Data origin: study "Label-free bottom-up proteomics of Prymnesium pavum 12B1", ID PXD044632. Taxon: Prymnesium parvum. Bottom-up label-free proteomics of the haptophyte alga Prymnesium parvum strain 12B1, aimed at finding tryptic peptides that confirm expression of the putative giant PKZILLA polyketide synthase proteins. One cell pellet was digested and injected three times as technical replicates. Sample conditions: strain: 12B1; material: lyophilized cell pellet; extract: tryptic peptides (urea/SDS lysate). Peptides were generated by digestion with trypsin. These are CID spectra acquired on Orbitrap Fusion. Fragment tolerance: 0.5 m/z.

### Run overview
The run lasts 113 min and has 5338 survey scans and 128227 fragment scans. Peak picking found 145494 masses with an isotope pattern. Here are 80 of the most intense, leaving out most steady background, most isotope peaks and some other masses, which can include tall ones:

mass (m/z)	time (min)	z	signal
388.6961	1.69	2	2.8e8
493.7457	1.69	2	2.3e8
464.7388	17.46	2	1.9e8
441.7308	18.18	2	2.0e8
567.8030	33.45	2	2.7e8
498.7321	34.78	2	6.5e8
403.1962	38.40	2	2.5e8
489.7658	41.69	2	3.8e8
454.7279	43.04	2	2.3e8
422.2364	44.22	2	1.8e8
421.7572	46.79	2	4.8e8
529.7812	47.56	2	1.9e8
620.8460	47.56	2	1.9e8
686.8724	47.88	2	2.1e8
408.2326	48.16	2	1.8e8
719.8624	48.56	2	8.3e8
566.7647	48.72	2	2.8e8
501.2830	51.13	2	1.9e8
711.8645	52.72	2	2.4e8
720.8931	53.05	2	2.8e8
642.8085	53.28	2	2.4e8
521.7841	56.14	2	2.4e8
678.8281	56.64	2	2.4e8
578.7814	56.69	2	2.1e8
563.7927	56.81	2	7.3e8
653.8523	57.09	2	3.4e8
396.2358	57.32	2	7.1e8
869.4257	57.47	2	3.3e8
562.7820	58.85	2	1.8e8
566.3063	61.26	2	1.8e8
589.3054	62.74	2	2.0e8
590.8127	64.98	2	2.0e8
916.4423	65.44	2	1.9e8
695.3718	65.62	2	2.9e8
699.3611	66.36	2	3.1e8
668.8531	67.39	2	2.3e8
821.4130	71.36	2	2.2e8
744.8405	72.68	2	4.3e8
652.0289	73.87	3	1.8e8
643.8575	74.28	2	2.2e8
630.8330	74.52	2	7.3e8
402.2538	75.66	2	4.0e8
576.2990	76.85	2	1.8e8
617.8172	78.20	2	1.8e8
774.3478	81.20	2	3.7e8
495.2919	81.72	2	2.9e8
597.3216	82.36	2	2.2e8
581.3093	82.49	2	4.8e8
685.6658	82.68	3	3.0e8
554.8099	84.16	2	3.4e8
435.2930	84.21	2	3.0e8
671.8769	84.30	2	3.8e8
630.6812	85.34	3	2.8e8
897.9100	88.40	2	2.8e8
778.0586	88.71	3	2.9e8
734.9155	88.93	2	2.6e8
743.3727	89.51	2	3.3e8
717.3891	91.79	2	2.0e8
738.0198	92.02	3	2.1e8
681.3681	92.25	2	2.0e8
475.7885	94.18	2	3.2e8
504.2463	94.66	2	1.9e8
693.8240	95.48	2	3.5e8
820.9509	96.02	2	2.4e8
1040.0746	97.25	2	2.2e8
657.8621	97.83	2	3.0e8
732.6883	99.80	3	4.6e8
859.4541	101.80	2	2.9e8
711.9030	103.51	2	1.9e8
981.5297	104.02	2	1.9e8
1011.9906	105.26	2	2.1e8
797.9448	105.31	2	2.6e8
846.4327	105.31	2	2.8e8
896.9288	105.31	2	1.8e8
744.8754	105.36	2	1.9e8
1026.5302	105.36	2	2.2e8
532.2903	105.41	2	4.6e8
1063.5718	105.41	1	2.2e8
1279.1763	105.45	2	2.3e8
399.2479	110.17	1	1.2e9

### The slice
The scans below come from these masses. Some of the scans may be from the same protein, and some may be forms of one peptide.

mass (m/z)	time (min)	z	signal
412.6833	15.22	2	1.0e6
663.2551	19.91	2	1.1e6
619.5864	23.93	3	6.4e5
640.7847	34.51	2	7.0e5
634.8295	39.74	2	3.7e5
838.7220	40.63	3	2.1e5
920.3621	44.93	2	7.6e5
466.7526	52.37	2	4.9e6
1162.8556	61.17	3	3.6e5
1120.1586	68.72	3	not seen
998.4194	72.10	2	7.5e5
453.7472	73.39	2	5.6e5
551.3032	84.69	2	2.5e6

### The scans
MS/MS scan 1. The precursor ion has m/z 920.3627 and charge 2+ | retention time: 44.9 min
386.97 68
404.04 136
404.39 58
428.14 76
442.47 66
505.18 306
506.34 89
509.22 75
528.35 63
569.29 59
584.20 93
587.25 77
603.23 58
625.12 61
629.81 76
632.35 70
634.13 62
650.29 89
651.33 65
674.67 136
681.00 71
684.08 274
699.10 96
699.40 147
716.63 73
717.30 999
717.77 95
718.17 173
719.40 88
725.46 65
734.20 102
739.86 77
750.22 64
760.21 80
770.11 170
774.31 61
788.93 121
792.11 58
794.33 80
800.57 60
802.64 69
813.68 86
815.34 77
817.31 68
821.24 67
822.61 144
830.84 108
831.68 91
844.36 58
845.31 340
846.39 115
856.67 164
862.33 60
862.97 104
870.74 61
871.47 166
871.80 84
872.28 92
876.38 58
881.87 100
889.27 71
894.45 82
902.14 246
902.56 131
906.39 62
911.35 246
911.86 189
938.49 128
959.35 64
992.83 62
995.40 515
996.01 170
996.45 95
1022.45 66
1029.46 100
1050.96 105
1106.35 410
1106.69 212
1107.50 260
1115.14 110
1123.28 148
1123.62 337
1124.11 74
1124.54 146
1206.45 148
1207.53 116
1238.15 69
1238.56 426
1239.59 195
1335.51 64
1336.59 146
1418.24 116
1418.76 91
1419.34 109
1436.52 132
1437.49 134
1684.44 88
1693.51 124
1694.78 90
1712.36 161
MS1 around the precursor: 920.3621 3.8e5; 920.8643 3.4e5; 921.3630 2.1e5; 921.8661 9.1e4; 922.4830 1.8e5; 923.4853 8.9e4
Peak annotations: 404.04 [y3 +WAK], 505.18 [y4 +T], 634.13 [y5 +E], 794.33 [y6 +C[Carbamidomethyl]], 938.49 [y8 +GS], 995.40 [y9 +G], 1123.62 [y10 +Q], 1238.56 [y11 +D], 684.08 [y12++ +K], 770.11 [y14++ +GD], 813.68 [y15++ +S], 717.30 [b7], 845.31 [b8 +Q], 902.14 [b9 +G], 959.35 [b10 +G], 1206.45 [b12 +SC[Carbamidomethyl]], 1335.51 [b13 +E], 1436.52 [b14 +T], 1693.51 [b16 +WA], 1106.35 [y10-NH3], 584.20 [b6-H2O], 699.40 [b7-H2O], 1029.46 [b11-NH3], 817.31 [a8], 911.35 [prec-H2O++], 506.34 [y4 isotope], 846.39 [b8 isotope], 1207.53 [b12 isotope], 1239.59 [y11 isotope], 1437.49 [b14 isotope]
Proposed peptides:
1. C[Pyro-carbamidomethyl]ASGDKDQGGSC[Carbamidomethyl]ETWAK 0.70
From: ShKT domain-containing protein (AB1Y20_004588, A0AB34IXB7), if the peptide is right

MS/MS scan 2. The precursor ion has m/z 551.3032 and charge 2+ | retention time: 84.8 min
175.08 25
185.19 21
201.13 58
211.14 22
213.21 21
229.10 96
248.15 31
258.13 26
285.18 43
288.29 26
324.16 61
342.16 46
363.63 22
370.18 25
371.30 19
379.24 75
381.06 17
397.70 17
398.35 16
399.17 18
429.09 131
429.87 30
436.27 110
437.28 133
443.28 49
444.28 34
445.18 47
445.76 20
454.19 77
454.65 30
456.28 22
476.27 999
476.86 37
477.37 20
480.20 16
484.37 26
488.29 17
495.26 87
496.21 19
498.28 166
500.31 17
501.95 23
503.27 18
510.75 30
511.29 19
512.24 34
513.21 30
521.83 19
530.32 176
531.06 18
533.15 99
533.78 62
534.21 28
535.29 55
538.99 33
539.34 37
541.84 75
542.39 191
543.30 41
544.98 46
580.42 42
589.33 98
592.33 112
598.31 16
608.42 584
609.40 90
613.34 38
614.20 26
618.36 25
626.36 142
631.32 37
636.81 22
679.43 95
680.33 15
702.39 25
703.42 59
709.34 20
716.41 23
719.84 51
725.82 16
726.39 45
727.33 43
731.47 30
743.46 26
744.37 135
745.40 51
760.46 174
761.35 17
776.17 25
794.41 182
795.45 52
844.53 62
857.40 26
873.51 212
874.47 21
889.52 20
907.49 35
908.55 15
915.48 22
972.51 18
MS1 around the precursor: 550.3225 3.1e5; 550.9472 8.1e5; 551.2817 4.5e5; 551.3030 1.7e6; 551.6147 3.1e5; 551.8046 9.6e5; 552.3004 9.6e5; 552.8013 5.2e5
Peak annotations: 175.08 [y1 +R], 379.24 [y3 +GF], 476.27 [y4 +P], 589.33 [y5 +I], 703.42 [y6 +N], 760.46 [y7 +G], 873.51 [y8 +L], 437.28 [y8++], 229.10 [b2 +EV], 342.16 [b3 +L], 626.36 [b6 +GNI], 211.14 [b2-H2O], 324.16 [b3-H2O], 495.26 [b5-H2O], 608.42 [b6-H2O], 201.13 [a2], 542.39 [prec-H2O++], 609.40 [b6-H2O isotope], 761.35 [y7 isotope], 874.47 [y8 isotope]
Proposed peptides:
1. EVLGNIPGFR 0.99
From: ShKT domain-containing protein (AB1Y20_004588, A0AB34IXB7)

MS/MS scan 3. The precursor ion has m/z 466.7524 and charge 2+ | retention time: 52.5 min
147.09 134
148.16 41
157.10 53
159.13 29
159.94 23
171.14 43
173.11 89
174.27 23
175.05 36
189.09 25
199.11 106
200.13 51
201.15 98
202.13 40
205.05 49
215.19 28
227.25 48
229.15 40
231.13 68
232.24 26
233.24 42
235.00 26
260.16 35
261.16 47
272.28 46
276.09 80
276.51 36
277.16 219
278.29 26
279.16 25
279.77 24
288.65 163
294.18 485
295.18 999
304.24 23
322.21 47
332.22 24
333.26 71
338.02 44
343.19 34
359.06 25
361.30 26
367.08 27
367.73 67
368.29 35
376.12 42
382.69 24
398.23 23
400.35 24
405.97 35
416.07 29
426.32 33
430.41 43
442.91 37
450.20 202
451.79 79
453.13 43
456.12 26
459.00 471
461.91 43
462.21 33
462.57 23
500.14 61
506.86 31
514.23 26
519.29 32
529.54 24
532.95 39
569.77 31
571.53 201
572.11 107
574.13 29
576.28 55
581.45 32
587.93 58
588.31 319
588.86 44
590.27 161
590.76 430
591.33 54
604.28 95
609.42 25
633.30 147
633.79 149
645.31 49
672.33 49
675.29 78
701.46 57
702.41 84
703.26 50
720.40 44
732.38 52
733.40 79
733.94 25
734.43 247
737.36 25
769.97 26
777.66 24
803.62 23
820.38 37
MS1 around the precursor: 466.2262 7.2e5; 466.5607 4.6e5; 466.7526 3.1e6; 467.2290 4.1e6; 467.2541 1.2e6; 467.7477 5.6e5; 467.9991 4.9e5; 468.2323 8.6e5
Peak annotations: -
Proposed peptides: unknown

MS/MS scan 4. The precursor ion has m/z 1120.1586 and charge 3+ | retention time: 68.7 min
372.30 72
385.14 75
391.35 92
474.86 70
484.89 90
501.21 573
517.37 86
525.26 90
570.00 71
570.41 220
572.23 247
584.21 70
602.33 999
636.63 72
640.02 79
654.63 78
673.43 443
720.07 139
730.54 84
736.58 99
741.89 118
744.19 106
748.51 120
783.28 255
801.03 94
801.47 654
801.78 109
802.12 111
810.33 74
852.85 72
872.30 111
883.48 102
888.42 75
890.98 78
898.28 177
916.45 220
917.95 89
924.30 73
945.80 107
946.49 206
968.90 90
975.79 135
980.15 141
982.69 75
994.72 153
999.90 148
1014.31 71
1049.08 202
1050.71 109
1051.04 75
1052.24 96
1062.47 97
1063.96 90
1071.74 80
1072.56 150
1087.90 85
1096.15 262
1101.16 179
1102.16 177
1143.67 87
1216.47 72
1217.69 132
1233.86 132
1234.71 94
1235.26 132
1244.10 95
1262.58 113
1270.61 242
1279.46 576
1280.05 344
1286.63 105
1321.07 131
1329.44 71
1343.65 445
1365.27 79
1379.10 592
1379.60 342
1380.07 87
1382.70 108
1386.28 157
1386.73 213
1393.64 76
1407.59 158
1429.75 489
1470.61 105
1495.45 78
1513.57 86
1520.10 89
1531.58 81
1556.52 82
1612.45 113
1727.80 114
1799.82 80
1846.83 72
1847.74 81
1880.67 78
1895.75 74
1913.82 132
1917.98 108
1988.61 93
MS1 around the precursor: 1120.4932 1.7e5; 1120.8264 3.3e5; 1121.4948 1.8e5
Peak annotations: 501.21 [y5], 602.33 [y6 +T], 673.43 [y7 +A], 801.47 [y9 +GA], 1143.67 [y13], 570.41 [b6], 391.35 [b9++ +PGG], 1270.61 [b14], 1470.61 [b16 +SL], 1727.80 [b19 +AAD], 1913.82 [b21 +DA], 1244.10 [b27++], 1279.46 [b28++ +A], 1343.65 [b30++ +GA], 1379.10 [b31++ +A], 1429.75 [b32++ +T], 1799.82 [y20-H2O], 1386.28 [y31-H2O++], 1895.75 [b21-H2O], 1235.26 [b27-H2O++], 810.33 [a10]
Proposed peptides:
1. ATGDPQPGGGESESSLAADDAQSSEAAAGAATPADAK 0.90
From: ShKT domain-containing protein (AB1Y20_004588, A0AB34IXB7)

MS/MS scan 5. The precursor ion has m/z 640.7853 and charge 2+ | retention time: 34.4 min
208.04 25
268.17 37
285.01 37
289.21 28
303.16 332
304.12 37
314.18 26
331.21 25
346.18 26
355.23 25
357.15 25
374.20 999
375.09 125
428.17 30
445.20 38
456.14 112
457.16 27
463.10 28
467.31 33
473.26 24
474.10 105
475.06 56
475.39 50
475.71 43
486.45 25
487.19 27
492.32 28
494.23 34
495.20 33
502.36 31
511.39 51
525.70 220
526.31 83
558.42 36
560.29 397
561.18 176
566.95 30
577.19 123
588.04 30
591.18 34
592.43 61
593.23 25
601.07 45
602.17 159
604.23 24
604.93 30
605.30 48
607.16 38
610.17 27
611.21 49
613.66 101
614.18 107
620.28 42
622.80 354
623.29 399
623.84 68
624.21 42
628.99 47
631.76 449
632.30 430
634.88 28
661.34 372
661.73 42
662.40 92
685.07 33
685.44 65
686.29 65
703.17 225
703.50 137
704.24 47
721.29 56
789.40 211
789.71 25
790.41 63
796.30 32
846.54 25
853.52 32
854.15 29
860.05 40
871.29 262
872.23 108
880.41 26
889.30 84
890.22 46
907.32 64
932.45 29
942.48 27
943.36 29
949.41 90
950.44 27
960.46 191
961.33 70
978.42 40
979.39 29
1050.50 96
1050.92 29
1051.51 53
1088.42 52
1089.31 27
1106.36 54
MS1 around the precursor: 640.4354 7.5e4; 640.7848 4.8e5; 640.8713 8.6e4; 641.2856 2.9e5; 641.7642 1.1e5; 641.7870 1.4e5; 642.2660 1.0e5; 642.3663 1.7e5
Peak annotations: 303.16 [y2 +QR], 374.20 [y3 +A], 560.29 [y4 +W], 661.34 [y5 +T], 789.40 [y6 +Q], 949.41 [y7 +C[Carbamidomethyl]], 1050.50 [y8 +T], 525.70 [y8++], 492.32 [b4], 620.28 [b5 +Q], 721.29 [b6 +T], 907.32 [b7 +W], 978.42 [b8 +A], 1106.36 [b9 +Q], 357.15 [y3-NH3], 932.45 [y7-NH3], 314.18 [b3-H2O], 474.10 [b4-H2O], 602.17 [b5-H2O], 889.30 [b7-H2O], 960.46 [b8-H2O], 1088.42 [b9-H2O], 631.76 [prec-H2O++], 375.09 [y3 isotope], 561.18 [y4 isotope], 890.22 [b7-H2O isotope], 979.39 [b8 isotope], 1089.31 [b9-H2O isotope]
Proposed peptides:
1. ETTC[Carbamidomethyl]QTWAQR 0.99
From: ShKT domain-containing protein (AB1Y20_004588, A0AB34IXB7)

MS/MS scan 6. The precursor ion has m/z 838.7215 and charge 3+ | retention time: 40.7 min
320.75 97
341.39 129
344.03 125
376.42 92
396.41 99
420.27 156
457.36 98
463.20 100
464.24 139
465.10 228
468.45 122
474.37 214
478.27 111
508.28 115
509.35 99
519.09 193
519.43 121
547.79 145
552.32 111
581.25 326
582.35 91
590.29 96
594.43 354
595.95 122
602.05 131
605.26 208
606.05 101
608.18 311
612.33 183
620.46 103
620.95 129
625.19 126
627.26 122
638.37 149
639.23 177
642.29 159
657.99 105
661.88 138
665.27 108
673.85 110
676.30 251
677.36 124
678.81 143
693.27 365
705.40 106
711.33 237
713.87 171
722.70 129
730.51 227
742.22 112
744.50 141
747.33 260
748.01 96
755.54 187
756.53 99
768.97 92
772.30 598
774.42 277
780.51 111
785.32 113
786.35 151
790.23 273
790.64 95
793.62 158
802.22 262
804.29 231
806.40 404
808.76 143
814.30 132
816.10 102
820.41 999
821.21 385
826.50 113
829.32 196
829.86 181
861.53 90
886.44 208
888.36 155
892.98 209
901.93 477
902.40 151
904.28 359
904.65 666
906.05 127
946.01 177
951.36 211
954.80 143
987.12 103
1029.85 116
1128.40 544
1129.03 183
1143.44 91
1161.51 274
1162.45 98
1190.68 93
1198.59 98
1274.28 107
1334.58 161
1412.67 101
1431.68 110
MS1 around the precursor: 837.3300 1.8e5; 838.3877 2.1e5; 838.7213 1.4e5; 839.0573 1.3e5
Peak annotations: 420.27 [y4], 605.26 [y7 +GGA], 676.30 [y8 +A], 747.33 [y9 +A], 1161.51 [y13], 581.25 [y13++], 901.93 [y19++], 951.36 [y20++ +V], 987.12 [y21++ +A], 1128.40 [y24++ +PDA], 612.33 [b6], 711.33 [b7 +V], 693.27 [b7-H2O], 677.36 [y8 isotope], 1162.45 [y13 isotope]
Proposed peptides:
1. EQPDAAVPEKSEAPTESAAGGASGEK via the M+1 peak 0.90
From: ShKT domain-containing protein (AB1Y20_004588, A0AB34IXB7)

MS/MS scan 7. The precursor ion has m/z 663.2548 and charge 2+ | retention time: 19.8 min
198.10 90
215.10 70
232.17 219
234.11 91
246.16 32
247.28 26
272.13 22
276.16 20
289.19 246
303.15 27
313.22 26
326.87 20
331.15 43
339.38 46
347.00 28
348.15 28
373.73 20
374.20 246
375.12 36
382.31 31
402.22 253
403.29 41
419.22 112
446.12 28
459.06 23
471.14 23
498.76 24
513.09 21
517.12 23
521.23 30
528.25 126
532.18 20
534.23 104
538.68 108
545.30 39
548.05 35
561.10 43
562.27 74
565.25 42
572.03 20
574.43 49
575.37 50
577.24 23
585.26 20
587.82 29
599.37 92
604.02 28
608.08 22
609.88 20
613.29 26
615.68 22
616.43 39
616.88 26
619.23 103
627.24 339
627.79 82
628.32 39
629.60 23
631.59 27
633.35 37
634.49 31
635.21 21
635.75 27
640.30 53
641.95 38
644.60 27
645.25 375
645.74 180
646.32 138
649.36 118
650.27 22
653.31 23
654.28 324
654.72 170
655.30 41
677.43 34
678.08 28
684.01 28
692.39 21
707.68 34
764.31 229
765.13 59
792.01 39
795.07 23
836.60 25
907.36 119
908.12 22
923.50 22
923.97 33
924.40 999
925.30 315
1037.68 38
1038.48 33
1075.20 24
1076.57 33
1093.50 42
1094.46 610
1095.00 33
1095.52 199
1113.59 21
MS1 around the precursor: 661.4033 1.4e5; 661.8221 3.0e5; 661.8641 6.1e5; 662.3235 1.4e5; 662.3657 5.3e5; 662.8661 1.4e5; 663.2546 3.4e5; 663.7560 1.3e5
Peak annotations: 234.11 [y2 +SK], 419.22 [y4 +GQ], 649.36 [y6 +DD], 764.31 [y7 +D], 924.40 [y8 +C[Carbamidomethyl]], 1094.46 [y10 +GI], 627.79 [y11++ +C[Carbamidomethyl]], 232.17 [b2 +AC[Carbamidomethyl]], 289.19 [b3 +G], 402.22 [b4 +I], 562.27 [b5 +C[Carbamidomethyl]], 677.43 [b6 +D], 907.36 [b8 +DD], 1076.57 [y10-H2O], 374.20 [a4], 534.23 [y5 or a5], 654.28 [prec-H2O++], 403.29 [b4 isotope], 650.27 [y6 isotope], 765.13 [y7 isotope], 925.30 [y8 isotope]
Proposed peptides:
1. AC[Carbamidomethyl]GIC[Carbamidomethyl]DDDGQSK 0.99
From: ShKT domain-containing protein (AB1Y20_004588, A0AB34IXB7)

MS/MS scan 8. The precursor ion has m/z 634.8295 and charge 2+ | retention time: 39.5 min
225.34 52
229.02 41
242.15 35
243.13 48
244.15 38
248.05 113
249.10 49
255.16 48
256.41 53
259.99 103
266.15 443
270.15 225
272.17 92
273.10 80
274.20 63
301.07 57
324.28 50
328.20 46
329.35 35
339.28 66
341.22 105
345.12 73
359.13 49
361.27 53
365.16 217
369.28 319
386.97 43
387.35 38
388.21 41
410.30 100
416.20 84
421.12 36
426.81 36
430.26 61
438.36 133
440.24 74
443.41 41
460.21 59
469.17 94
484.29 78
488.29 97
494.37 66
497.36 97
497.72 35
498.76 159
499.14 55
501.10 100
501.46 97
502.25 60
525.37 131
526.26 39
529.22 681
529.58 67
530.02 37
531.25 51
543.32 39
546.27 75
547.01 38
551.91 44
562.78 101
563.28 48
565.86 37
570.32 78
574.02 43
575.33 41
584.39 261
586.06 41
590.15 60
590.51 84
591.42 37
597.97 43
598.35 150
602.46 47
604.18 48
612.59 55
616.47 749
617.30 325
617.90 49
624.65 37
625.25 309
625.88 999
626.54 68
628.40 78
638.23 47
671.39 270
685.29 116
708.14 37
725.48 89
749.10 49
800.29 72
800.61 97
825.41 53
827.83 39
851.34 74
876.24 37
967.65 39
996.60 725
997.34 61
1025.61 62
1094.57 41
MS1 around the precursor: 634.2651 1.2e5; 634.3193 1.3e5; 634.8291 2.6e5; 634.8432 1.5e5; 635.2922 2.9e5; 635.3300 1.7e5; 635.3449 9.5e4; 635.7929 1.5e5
Peak annotations: 416.20 [y3 +QIR], 584.39 [y5 +PA], 671.39 [y6 +S], 800.61 [y7 +E], 996.60 [y9 +PV], 498.76 [y9++], 562.78 [y10++ +Q], 469.17 [b5], 598.35 [b6 +E], 685.29 [b7 +S], 1094.57 [b11], 270.15 [y2-H2O], 255.16 [b3-H2O], 570.32 [a6], 625.88 [prec-H2O++]
Proposed peptides:
1. GSQPVESPAQIR 0.99
From: Uncharacterized protein (AB1Y20_021305, A0AB34JL52)

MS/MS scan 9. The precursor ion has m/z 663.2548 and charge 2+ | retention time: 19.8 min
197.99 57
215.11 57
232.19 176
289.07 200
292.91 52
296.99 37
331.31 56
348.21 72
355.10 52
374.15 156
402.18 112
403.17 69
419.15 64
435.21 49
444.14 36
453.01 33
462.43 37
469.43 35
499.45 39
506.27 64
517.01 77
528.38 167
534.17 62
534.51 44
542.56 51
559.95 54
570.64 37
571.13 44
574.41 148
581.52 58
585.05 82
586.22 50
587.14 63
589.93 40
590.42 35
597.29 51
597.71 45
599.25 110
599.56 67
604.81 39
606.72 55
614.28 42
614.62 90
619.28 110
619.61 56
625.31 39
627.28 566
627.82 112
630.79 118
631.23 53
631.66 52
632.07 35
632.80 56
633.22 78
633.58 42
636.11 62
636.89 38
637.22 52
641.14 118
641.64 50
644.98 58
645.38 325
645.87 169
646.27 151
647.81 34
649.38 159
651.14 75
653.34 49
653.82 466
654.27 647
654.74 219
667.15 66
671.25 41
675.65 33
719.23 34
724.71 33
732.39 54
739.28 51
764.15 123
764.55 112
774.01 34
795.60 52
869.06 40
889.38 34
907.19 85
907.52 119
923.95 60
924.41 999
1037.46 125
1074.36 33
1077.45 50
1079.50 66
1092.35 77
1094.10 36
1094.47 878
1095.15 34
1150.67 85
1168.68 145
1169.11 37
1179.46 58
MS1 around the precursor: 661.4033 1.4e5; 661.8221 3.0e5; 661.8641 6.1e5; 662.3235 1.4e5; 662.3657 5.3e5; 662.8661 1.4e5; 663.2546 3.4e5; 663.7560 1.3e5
Same precursor as scan 7 and at about the same time. The peaks in common include scan 7's b4, b8, y4, y6, y7, y8, y10 and y11++.
Peak annotations: 419.15 [y4], 649.38 [y6 +DD], 764.15 [y7 +D], 924.41 [y8 +C[Carbamidomethyl]], 1037.46 [y9 +I], 1094.47 [y10 +G], 627.82 [y11++ +C[Carbamidomethyl]], 232.19 [b2 +AC[Carbamidomethyl]], 289.07 [b3 +G], 402.18 [b4 +I], 907.52 [b8], 1092.35 [b10 +GQ], 1179.46 [b11 +S], 631.23 [y6-H2O], 1077.45 [y10-NH3], 889.38 [b8-H2O], 1074.36 [b10-H2O], 374.15 [a4], 654.27 [prec-H2O++]
Proposed peptides:
1. AC[Carbamidomethyl]GIC[Carbamidomethyl]DDDGQSK 0.99
From: ShKT domain-containing protein (AB1Y20_004588, A0AB34IXB7)

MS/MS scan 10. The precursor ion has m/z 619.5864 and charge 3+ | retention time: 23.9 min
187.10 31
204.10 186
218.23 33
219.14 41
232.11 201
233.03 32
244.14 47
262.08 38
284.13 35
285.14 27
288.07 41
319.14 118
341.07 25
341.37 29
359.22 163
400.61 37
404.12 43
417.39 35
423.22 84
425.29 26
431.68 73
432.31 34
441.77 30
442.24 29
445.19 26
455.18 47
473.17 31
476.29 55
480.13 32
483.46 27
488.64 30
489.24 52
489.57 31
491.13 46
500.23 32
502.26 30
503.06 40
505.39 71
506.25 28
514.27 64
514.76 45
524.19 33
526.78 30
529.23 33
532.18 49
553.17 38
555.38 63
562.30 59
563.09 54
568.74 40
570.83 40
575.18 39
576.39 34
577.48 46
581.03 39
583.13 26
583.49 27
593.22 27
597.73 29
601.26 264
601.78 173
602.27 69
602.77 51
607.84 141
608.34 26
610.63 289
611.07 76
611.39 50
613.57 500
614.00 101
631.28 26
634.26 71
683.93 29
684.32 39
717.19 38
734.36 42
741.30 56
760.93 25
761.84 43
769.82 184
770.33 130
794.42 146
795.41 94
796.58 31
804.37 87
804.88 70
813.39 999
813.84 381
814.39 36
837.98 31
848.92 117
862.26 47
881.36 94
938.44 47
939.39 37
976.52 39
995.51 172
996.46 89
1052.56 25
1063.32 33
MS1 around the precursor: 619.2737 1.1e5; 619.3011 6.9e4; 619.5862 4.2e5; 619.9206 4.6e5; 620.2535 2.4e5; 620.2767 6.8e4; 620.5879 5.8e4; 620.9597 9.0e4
Peak annotations: 218.23 [y2 +AK], 505.39 [y4 +TW], 634.26 [y5 +E], 794.42 [y6 +C[Carbamidomethyl]], 881.36 [y7 +S], 938.44 [y8 +G], 995.51 [y9 +G], 562.30 [y10++ +Q], 769.82 [y14++], 813.39 [y15++ +S], 848.92 [y16++ +A], 232.11 [b2 +C[Carbamidomethyl]A], 319.14 [b3 +S], 491.13 [b5 +GD], 734.36 [b7 +KD], 804.37 [y15-H2O++], 473.17 [b5-H2O], 601.26 [b6-H2O], 204.10 [a2], 613.57 [prec-H2O+++], 506.25 [y4 isotope], 795.41 [y6 isotope], 996.46 [y9 isotope]
Proposed peptides:
1. C[Carbamidomethyl]ASGDKDQGGSC[Carbamidomethyl]ETWAK 0.99
From: ShKT domain-containing protein (AB1Y20_004588, A0AB34IXB7)

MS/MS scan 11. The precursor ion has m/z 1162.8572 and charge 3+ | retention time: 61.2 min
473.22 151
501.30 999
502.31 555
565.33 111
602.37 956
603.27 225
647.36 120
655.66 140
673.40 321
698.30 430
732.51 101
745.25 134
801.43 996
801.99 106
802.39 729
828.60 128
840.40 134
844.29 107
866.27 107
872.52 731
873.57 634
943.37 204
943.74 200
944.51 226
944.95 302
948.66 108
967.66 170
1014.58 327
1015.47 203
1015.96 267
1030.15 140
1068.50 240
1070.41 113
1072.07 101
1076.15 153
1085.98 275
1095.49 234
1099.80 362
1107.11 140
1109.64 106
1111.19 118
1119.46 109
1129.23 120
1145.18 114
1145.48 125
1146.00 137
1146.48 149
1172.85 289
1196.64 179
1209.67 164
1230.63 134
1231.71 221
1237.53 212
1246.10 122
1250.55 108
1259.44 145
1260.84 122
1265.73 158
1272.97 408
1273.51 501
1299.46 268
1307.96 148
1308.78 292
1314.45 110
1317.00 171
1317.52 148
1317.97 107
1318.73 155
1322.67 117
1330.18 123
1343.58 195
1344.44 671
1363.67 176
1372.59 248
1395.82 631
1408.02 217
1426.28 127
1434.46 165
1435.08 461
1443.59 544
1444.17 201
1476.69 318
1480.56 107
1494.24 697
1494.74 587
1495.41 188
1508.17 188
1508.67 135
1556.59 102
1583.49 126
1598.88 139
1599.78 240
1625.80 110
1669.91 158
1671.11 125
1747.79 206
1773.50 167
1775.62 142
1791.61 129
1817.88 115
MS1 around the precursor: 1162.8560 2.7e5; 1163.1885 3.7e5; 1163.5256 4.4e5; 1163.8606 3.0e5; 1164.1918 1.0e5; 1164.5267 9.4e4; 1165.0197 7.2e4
Against scan 4, this peptide measures about 128.10 Da heavier. Recurring here: that scan's y5, y6, y7 and y9. Shifted by that mass, divided by the ion's charge: that scan's b6 to 698.30 (b7 here), b16 to 1598.88 (b17 here), b28++ to 1343.58 (b29++ here), b31++ to 1443.59 (b32++ here).
Peak annotations: 501.30 [y5], 602.37 [y6 +T], 673.40 [y7 +A], 801.43 [y9 +GA], 872.52 [y10 +A], 1014.58 [y12 +AA], 1230.63 [y14 +SE], 1317.52 [y15 +S], 1817.88 [y20], 944.95 [y21++ +A], 1196.64 [y26++], 1508.17 [y33++], 473.22 [b5], 698.30 [b7 +PQ], 1095.49 [b12], 1598.88 [b17], 1669.91 [b18 +A], 1129.23 [b24++], 1172.85 [b25++ +S], 1237.53 [b26++ +E], 1272.97 [b27++ +A], 1343.58 [b29++ +AA], 1372.59 [b30++ +G], 1443.59 [b32++ +AA], 603.27 [y6 isotope], 1015.47 [y12 isotope]
Proposed peptides:
1. KATGDPQPGGGESESSLAADDAQSSEAAAGAATPADAK 0.99
From: ShKT domain-containing protein (AB1Y20_004588, A0AB34IXB7)

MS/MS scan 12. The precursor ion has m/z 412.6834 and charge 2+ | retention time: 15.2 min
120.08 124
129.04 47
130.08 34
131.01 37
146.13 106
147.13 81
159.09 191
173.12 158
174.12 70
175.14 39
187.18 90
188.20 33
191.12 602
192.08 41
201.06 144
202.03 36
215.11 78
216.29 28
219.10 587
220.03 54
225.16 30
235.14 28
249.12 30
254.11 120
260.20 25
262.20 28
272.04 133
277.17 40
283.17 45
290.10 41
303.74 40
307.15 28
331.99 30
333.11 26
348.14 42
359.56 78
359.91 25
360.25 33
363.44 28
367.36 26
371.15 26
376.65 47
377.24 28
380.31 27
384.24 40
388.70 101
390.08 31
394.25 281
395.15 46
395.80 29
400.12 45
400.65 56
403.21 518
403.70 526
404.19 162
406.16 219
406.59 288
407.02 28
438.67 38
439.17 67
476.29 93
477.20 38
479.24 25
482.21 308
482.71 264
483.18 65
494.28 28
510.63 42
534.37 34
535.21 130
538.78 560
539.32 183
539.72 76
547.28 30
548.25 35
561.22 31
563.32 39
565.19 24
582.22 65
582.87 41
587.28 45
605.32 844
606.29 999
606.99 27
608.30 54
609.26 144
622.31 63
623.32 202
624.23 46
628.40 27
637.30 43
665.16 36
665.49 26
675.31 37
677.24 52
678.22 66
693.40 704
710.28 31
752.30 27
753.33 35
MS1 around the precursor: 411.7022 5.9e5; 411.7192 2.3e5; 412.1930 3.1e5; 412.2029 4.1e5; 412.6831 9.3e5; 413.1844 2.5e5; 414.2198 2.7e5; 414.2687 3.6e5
Peak annotations: 307.15 [y2 +C[Carbamidomethyl]K], 406.16 [y3 +V], 535.21 [y4 +E], 606.29 [y5 +A], 693.40 [y6 +S], 219.10 [b2 +MS], 678.22 [b6], 201.06 [b2-H2O], 272.04 [b3-H2O], 191.12 [a2], 262.20 [a3], 403.70 [prec-H2O++]
Proposed peptides:
1. MSAEVC[Carbamidomethyl]K 0.90
From: ShKT domain-containing protein (AB1Y20_004588, A0AB34IXB7)

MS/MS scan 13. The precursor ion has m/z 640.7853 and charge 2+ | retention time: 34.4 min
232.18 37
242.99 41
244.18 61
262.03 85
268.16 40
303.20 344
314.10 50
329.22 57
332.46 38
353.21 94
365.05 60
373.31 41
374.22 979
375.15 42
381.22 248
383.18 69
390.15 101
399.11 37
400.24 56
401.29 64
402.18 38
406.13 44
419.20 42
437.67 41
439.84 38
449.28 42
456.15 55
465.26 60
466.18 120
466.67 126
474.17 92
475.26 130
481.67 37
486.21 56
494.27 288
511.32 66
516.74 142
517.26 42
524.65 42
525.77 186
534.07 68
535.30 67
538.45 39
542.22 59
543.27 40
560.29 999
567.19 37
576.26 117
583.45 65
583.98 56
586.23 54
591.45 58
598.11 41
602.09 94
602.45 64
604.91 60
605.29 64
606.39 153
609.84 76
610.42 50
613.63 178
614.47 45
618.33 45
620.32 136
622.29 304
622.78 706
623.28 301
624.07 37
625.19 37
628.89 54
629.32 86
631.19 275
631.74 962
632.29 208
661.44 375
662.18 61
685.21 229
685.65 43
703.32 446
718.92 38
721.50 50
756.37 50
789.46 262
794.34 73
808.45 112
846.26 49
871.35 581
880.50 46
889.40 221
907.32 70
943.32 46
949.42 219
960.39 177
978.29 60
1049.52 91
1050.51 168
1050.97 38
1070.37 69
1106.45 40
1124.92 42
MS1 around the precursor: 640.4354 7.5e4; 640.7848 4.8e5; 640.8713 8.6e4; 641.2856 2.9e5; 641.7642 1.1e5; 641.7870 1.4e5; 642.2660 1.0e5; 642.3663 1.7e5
Same precursor as scan 5 and at about the same time. Recurring here: scan 5's y2, y3, y4, y5, y6, y7, y8 and y8++.
Peak annotations: 303.20 [y2 +QR], 374.22 [y3 +A], 560.29 [y4 +W], 661.44 [y5 +T], 789.46 [y6 +Q], 949.42 [y7 +C[Carbamidomethyl]], 475.26 [y7++], 1050.51 [y8 +T], 525.77 [y8++], 576.26 [y9++ +T], 620.32 [b5], 907.32 [b7 +TW], 1106.45 [b9 +AQ], 516.74 [y8-H2O++], 314.10 [b3-H2O], 474.17 [b4-H2O], 703.32 [b6-H2O], 889.40 [b7-H2O], 960.39 [b8-H2O], 631.74 [prec-H2O++], 375.15 [y3 isotope]
Proposed peptides:
1. ETTC[Carbamidomethyl]QTWAQR 0.99
From: ShKT domain-containing protein (AB1Y20_004588, A0AB34IXB7)

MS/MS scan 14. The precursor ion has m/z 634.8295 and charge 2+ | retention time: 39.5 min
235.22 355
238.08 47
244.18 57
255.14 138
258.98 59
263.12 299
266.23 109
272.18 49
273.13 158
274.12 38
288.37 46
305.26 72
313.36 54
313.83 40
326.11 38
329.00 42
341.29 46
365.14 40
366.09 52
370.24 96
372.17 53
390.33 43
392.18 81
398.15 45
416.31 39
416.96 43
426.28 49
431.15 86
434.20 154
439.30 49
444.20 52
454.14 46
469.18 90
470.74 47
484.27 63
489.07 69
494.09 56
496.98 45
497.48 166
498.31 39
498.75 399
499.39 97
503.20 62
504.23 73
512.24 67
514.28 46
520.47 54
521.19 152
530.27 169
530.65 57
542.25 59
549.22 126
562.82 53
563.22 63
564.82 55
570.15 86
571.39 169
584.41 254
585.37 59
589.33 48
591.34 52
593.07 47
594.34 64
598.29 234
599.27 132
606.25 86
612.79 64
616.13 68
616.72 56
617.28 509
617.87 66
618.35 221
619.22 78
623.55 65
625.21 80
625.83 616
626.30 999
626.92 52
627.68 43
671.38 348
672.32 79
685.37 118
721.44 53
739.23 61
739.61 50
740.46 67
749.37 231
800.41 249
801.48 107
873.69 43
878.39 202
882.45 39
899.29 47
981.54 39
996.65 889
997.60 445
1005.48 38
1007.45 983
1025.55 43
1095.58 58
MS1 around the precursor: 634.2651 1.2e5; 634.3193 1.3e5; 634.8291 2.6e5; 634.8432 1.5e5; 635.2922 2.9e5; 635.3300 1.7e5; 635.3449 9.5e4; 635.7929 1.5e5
The same precursor as scan 8 and at about the same time. Recurring here: scan 8's b6, b7, y3, y5, y6, y7, y9 and y9++.
Peak annotations: 416.31 [y3 +QIR], 584.41 [y5 +PA], 671.38 [y6 +S], 800.41 [y7 +E], 996.65 [y9 +PV], 498.75 [y9++], 606.25 [y11++ +SQ], 273.13 [b3 +GSQ], 370.24 [b4 +P], 469.18 [b5 +V], 598.29 [b6 +E], 685.37 [b7 +S], 981.54 [b10 +PAQ], 882.45 [y8-NH3], 255.14 [b3-H2O], 626.30 [prec-H2O++], 585.37 [y5 isotope], 672.32 [y6 isotope], 801.48 [y7 isotope], 997.60 [y9 isotope]
Proposed peptides:
1. GSQPVESPAQIR 0.99
From: Uncharacterized protein (AB1Y20_021305, A0AB34JL52)

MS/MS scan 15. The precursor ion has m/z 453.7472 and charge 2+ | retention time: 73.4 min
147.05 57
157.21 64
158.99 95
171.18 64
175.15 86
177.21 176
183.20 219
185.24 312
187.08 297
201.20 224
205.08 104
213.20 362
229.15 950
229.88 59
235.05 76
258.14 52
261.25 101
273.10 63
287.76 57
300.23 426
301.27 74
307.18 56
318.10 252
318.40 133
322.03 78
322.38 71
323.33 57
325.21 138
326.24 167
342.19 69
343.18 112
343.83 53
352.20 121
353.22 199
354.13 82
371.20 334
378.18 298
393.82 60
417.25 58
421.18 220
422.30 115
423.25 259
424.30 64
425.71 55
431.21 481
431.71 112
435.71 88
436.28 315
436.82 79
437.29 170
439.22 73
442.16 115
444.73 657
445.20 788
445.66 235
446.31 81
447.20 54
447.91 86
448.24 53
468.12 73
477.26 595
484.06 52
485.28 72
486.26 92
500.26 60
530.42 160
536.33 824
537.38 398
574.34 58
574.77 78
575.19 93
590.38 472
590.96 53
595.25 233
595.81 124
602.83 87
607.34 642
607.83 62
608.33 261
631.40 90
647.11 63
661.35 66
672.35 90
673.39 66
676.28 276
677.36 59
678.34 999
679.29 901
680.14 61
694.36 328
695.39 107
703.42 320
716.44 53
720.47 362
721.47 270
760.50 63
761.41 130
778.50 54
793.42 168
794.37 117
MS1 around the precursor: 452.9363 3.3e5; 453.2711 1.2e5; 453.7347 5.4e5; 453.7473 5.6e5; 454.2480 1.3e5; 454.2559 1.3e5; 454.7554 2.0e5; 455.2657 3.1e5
Peak annotations: 147.05 [y1 +K], 423.25 [y3 +FE], 536.33 [y4 +L], 607.34 [y5 +A], 720.47 [y6 +L], 187.08 [b2 +AD], 300.23 [b3 +L], 371.20 [b4 +A], 631.40 [b6 +LF], 760.50 [b7 +E], 258.14 [y2-H2O], 353.22 [b4-H2O], 444.73 [prec-H2O++], 424.30 [y3 isotope], 537.38 [y4 isotope]
Proposed peptides:
1. ADLALFEK 0.99
From: Uncharacterized protein (AB1Y20_023632, A0AB34JH94)

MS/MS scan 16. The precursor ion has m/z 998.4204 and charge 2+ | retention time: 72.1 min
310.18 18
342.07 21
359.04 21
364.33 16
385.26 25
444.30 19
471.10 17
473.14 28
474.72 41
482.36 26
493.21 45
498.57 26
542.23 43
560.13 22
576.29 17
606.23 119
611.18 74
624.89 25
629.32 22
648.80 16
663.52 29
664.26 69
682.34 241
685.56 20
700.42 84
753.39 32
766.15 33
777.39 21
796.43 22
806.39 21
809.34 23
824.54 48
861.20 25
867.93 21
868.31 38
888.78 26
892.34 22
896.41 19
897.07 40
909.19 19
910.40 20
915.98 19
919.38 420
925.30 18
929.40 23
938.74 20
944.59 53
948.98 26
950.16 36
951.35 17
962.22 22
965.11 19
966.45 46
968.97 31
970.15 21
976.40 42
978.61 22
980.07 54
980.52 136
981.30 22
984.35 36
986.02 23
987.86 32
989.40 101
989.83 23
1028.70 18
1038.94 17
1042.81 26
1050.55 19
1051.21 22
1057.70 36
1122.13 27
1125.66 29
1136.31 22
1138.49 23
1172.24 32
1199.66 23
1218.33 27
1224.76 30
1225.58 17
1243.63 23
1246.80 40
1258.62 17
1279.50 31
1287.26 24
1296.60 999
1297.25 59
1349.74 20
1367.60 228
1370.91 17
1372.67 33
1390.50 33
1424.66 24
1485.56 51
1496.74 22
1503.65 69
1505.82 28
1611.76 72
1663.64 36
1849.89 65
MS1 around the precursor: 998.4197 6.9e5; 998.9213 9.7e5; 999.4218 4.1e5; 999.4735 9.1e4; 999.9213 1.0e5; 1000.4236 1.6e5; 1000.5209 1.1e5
Peak annotations: 493.21 [y4], 606.23 [y5 +L], 753.39 [y6 +F], 824.54 [y7 +A], 1199.66 [y10 +QSC[Carbamidomethyl]], 1296.60 [y11 +P], 1367.60 [y12 +A], 1496.74 [y13 +E], 1611.76 [y14 +D], 919.38 [y16++ +PE], 385.26 [b4], 629.32 [b6 +DE], 700.42 [b7 +A], 1243.63 [b12], 1390.50 [b13 +F], 1503.65 [b14 +L], 1663.64 [b15 +C[Carbamidomethyl]], 1849.89 [b17 +AD], 966.45 [y8-H2O], 1279.50 [y11-NH3], 1349.74 [y12-H2O], 482.36 [b5-H2O], 611.18 [b6-H2O], 682.34 [b7-H2O], 1372.67 [b13-H2O], 1485.56 [b14-H2O], 989.40 [prec-H2O++]
Proposed peptides:
1. GTPEDEAPQSC[Carbamidomethyl]AFLC[Carbamidomethyl]ADK 0.99
From: ShKT domain-containing protein (AB1Y20_004588, A0AB34IXB7)

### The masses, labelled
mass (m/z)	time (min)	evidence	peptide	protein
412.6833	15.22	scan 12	MSAEVC[Carbamidomethyl]K	ShKT domain-containing protein (A0AB34IXB7)
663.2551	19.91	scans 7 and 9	AC[Carbamidomethyl]GIC[Carbamidomethyl]DDDGQSK	ShKT domain-containing protein (A0AB34IXB7)
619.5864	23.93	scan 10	C[Carbamidomethyl]ASGDKDQGGSC[Carbamidomethyl]ETWAK	ShKT domain-containing protein (A0AB34IXB7)
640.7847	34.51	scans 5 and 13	ETTC[Carbamidomethyl]QTWAQR	ShKT domain-containing protein (A0AB34IXB7)
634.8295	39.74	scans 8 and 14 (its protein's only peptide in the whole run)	GSQPVESPAQIR	Uncharacterized protein (A0AB34JL52) (rests on one peptide)
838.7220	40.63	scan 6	EQPDAAVPEKSEAPTESAAGGASGEK via the M+1 peak	ShKT domain-containing protein (A0AB34IXB7)
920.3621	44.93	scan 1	C[Pyro-carbamidomethyl]ASGDKDQGGSC[Carbamidomethyl]ETWAK (uncertain)	ShKT domain-containing protein (A0AB34IXB7), if the peptide is right
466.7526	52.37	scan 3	unknown	-
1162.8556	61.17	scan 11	KATGDPQPGGGESESSLAADDAQSSEAAAGAATPADAK	ShKT domain-containing protein (A0AB34IXB7)
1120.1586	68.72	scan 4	ATGDPQPGGGESESSLAADDAQSSEAAAGAATPADAK	ShKT domain-containing protein (A0AB34IXB7)
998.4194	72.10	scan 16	GTPEDEAPQSC[Carbamidomethyl]AFLC[Carbamidomethyl]ADK	ShKT domain-containing protein (A0AB34IXB7)
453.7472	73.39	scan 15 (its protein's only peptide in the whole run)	ADLALFEK	Uncharacterized protein (A0AB34JH94) (rests on one peptide)
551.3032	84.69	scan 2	EVLGNIPGFR	ShKT domain-containing protein (A0AB34IXB7)

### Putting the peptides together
- Scans 2, 4, 5, 6, 7, 9, 10, 11, 12, 13 and 16: 9 peptides of ShKT domain-containing protein (AB1Y20_004588, A0AB34IXB7). These scans cover residues 28-37, 89-113, 156-172, 190-201, 222-259, 271-296 and 309-318 of its 327 residues. Scan 1 may belong here too.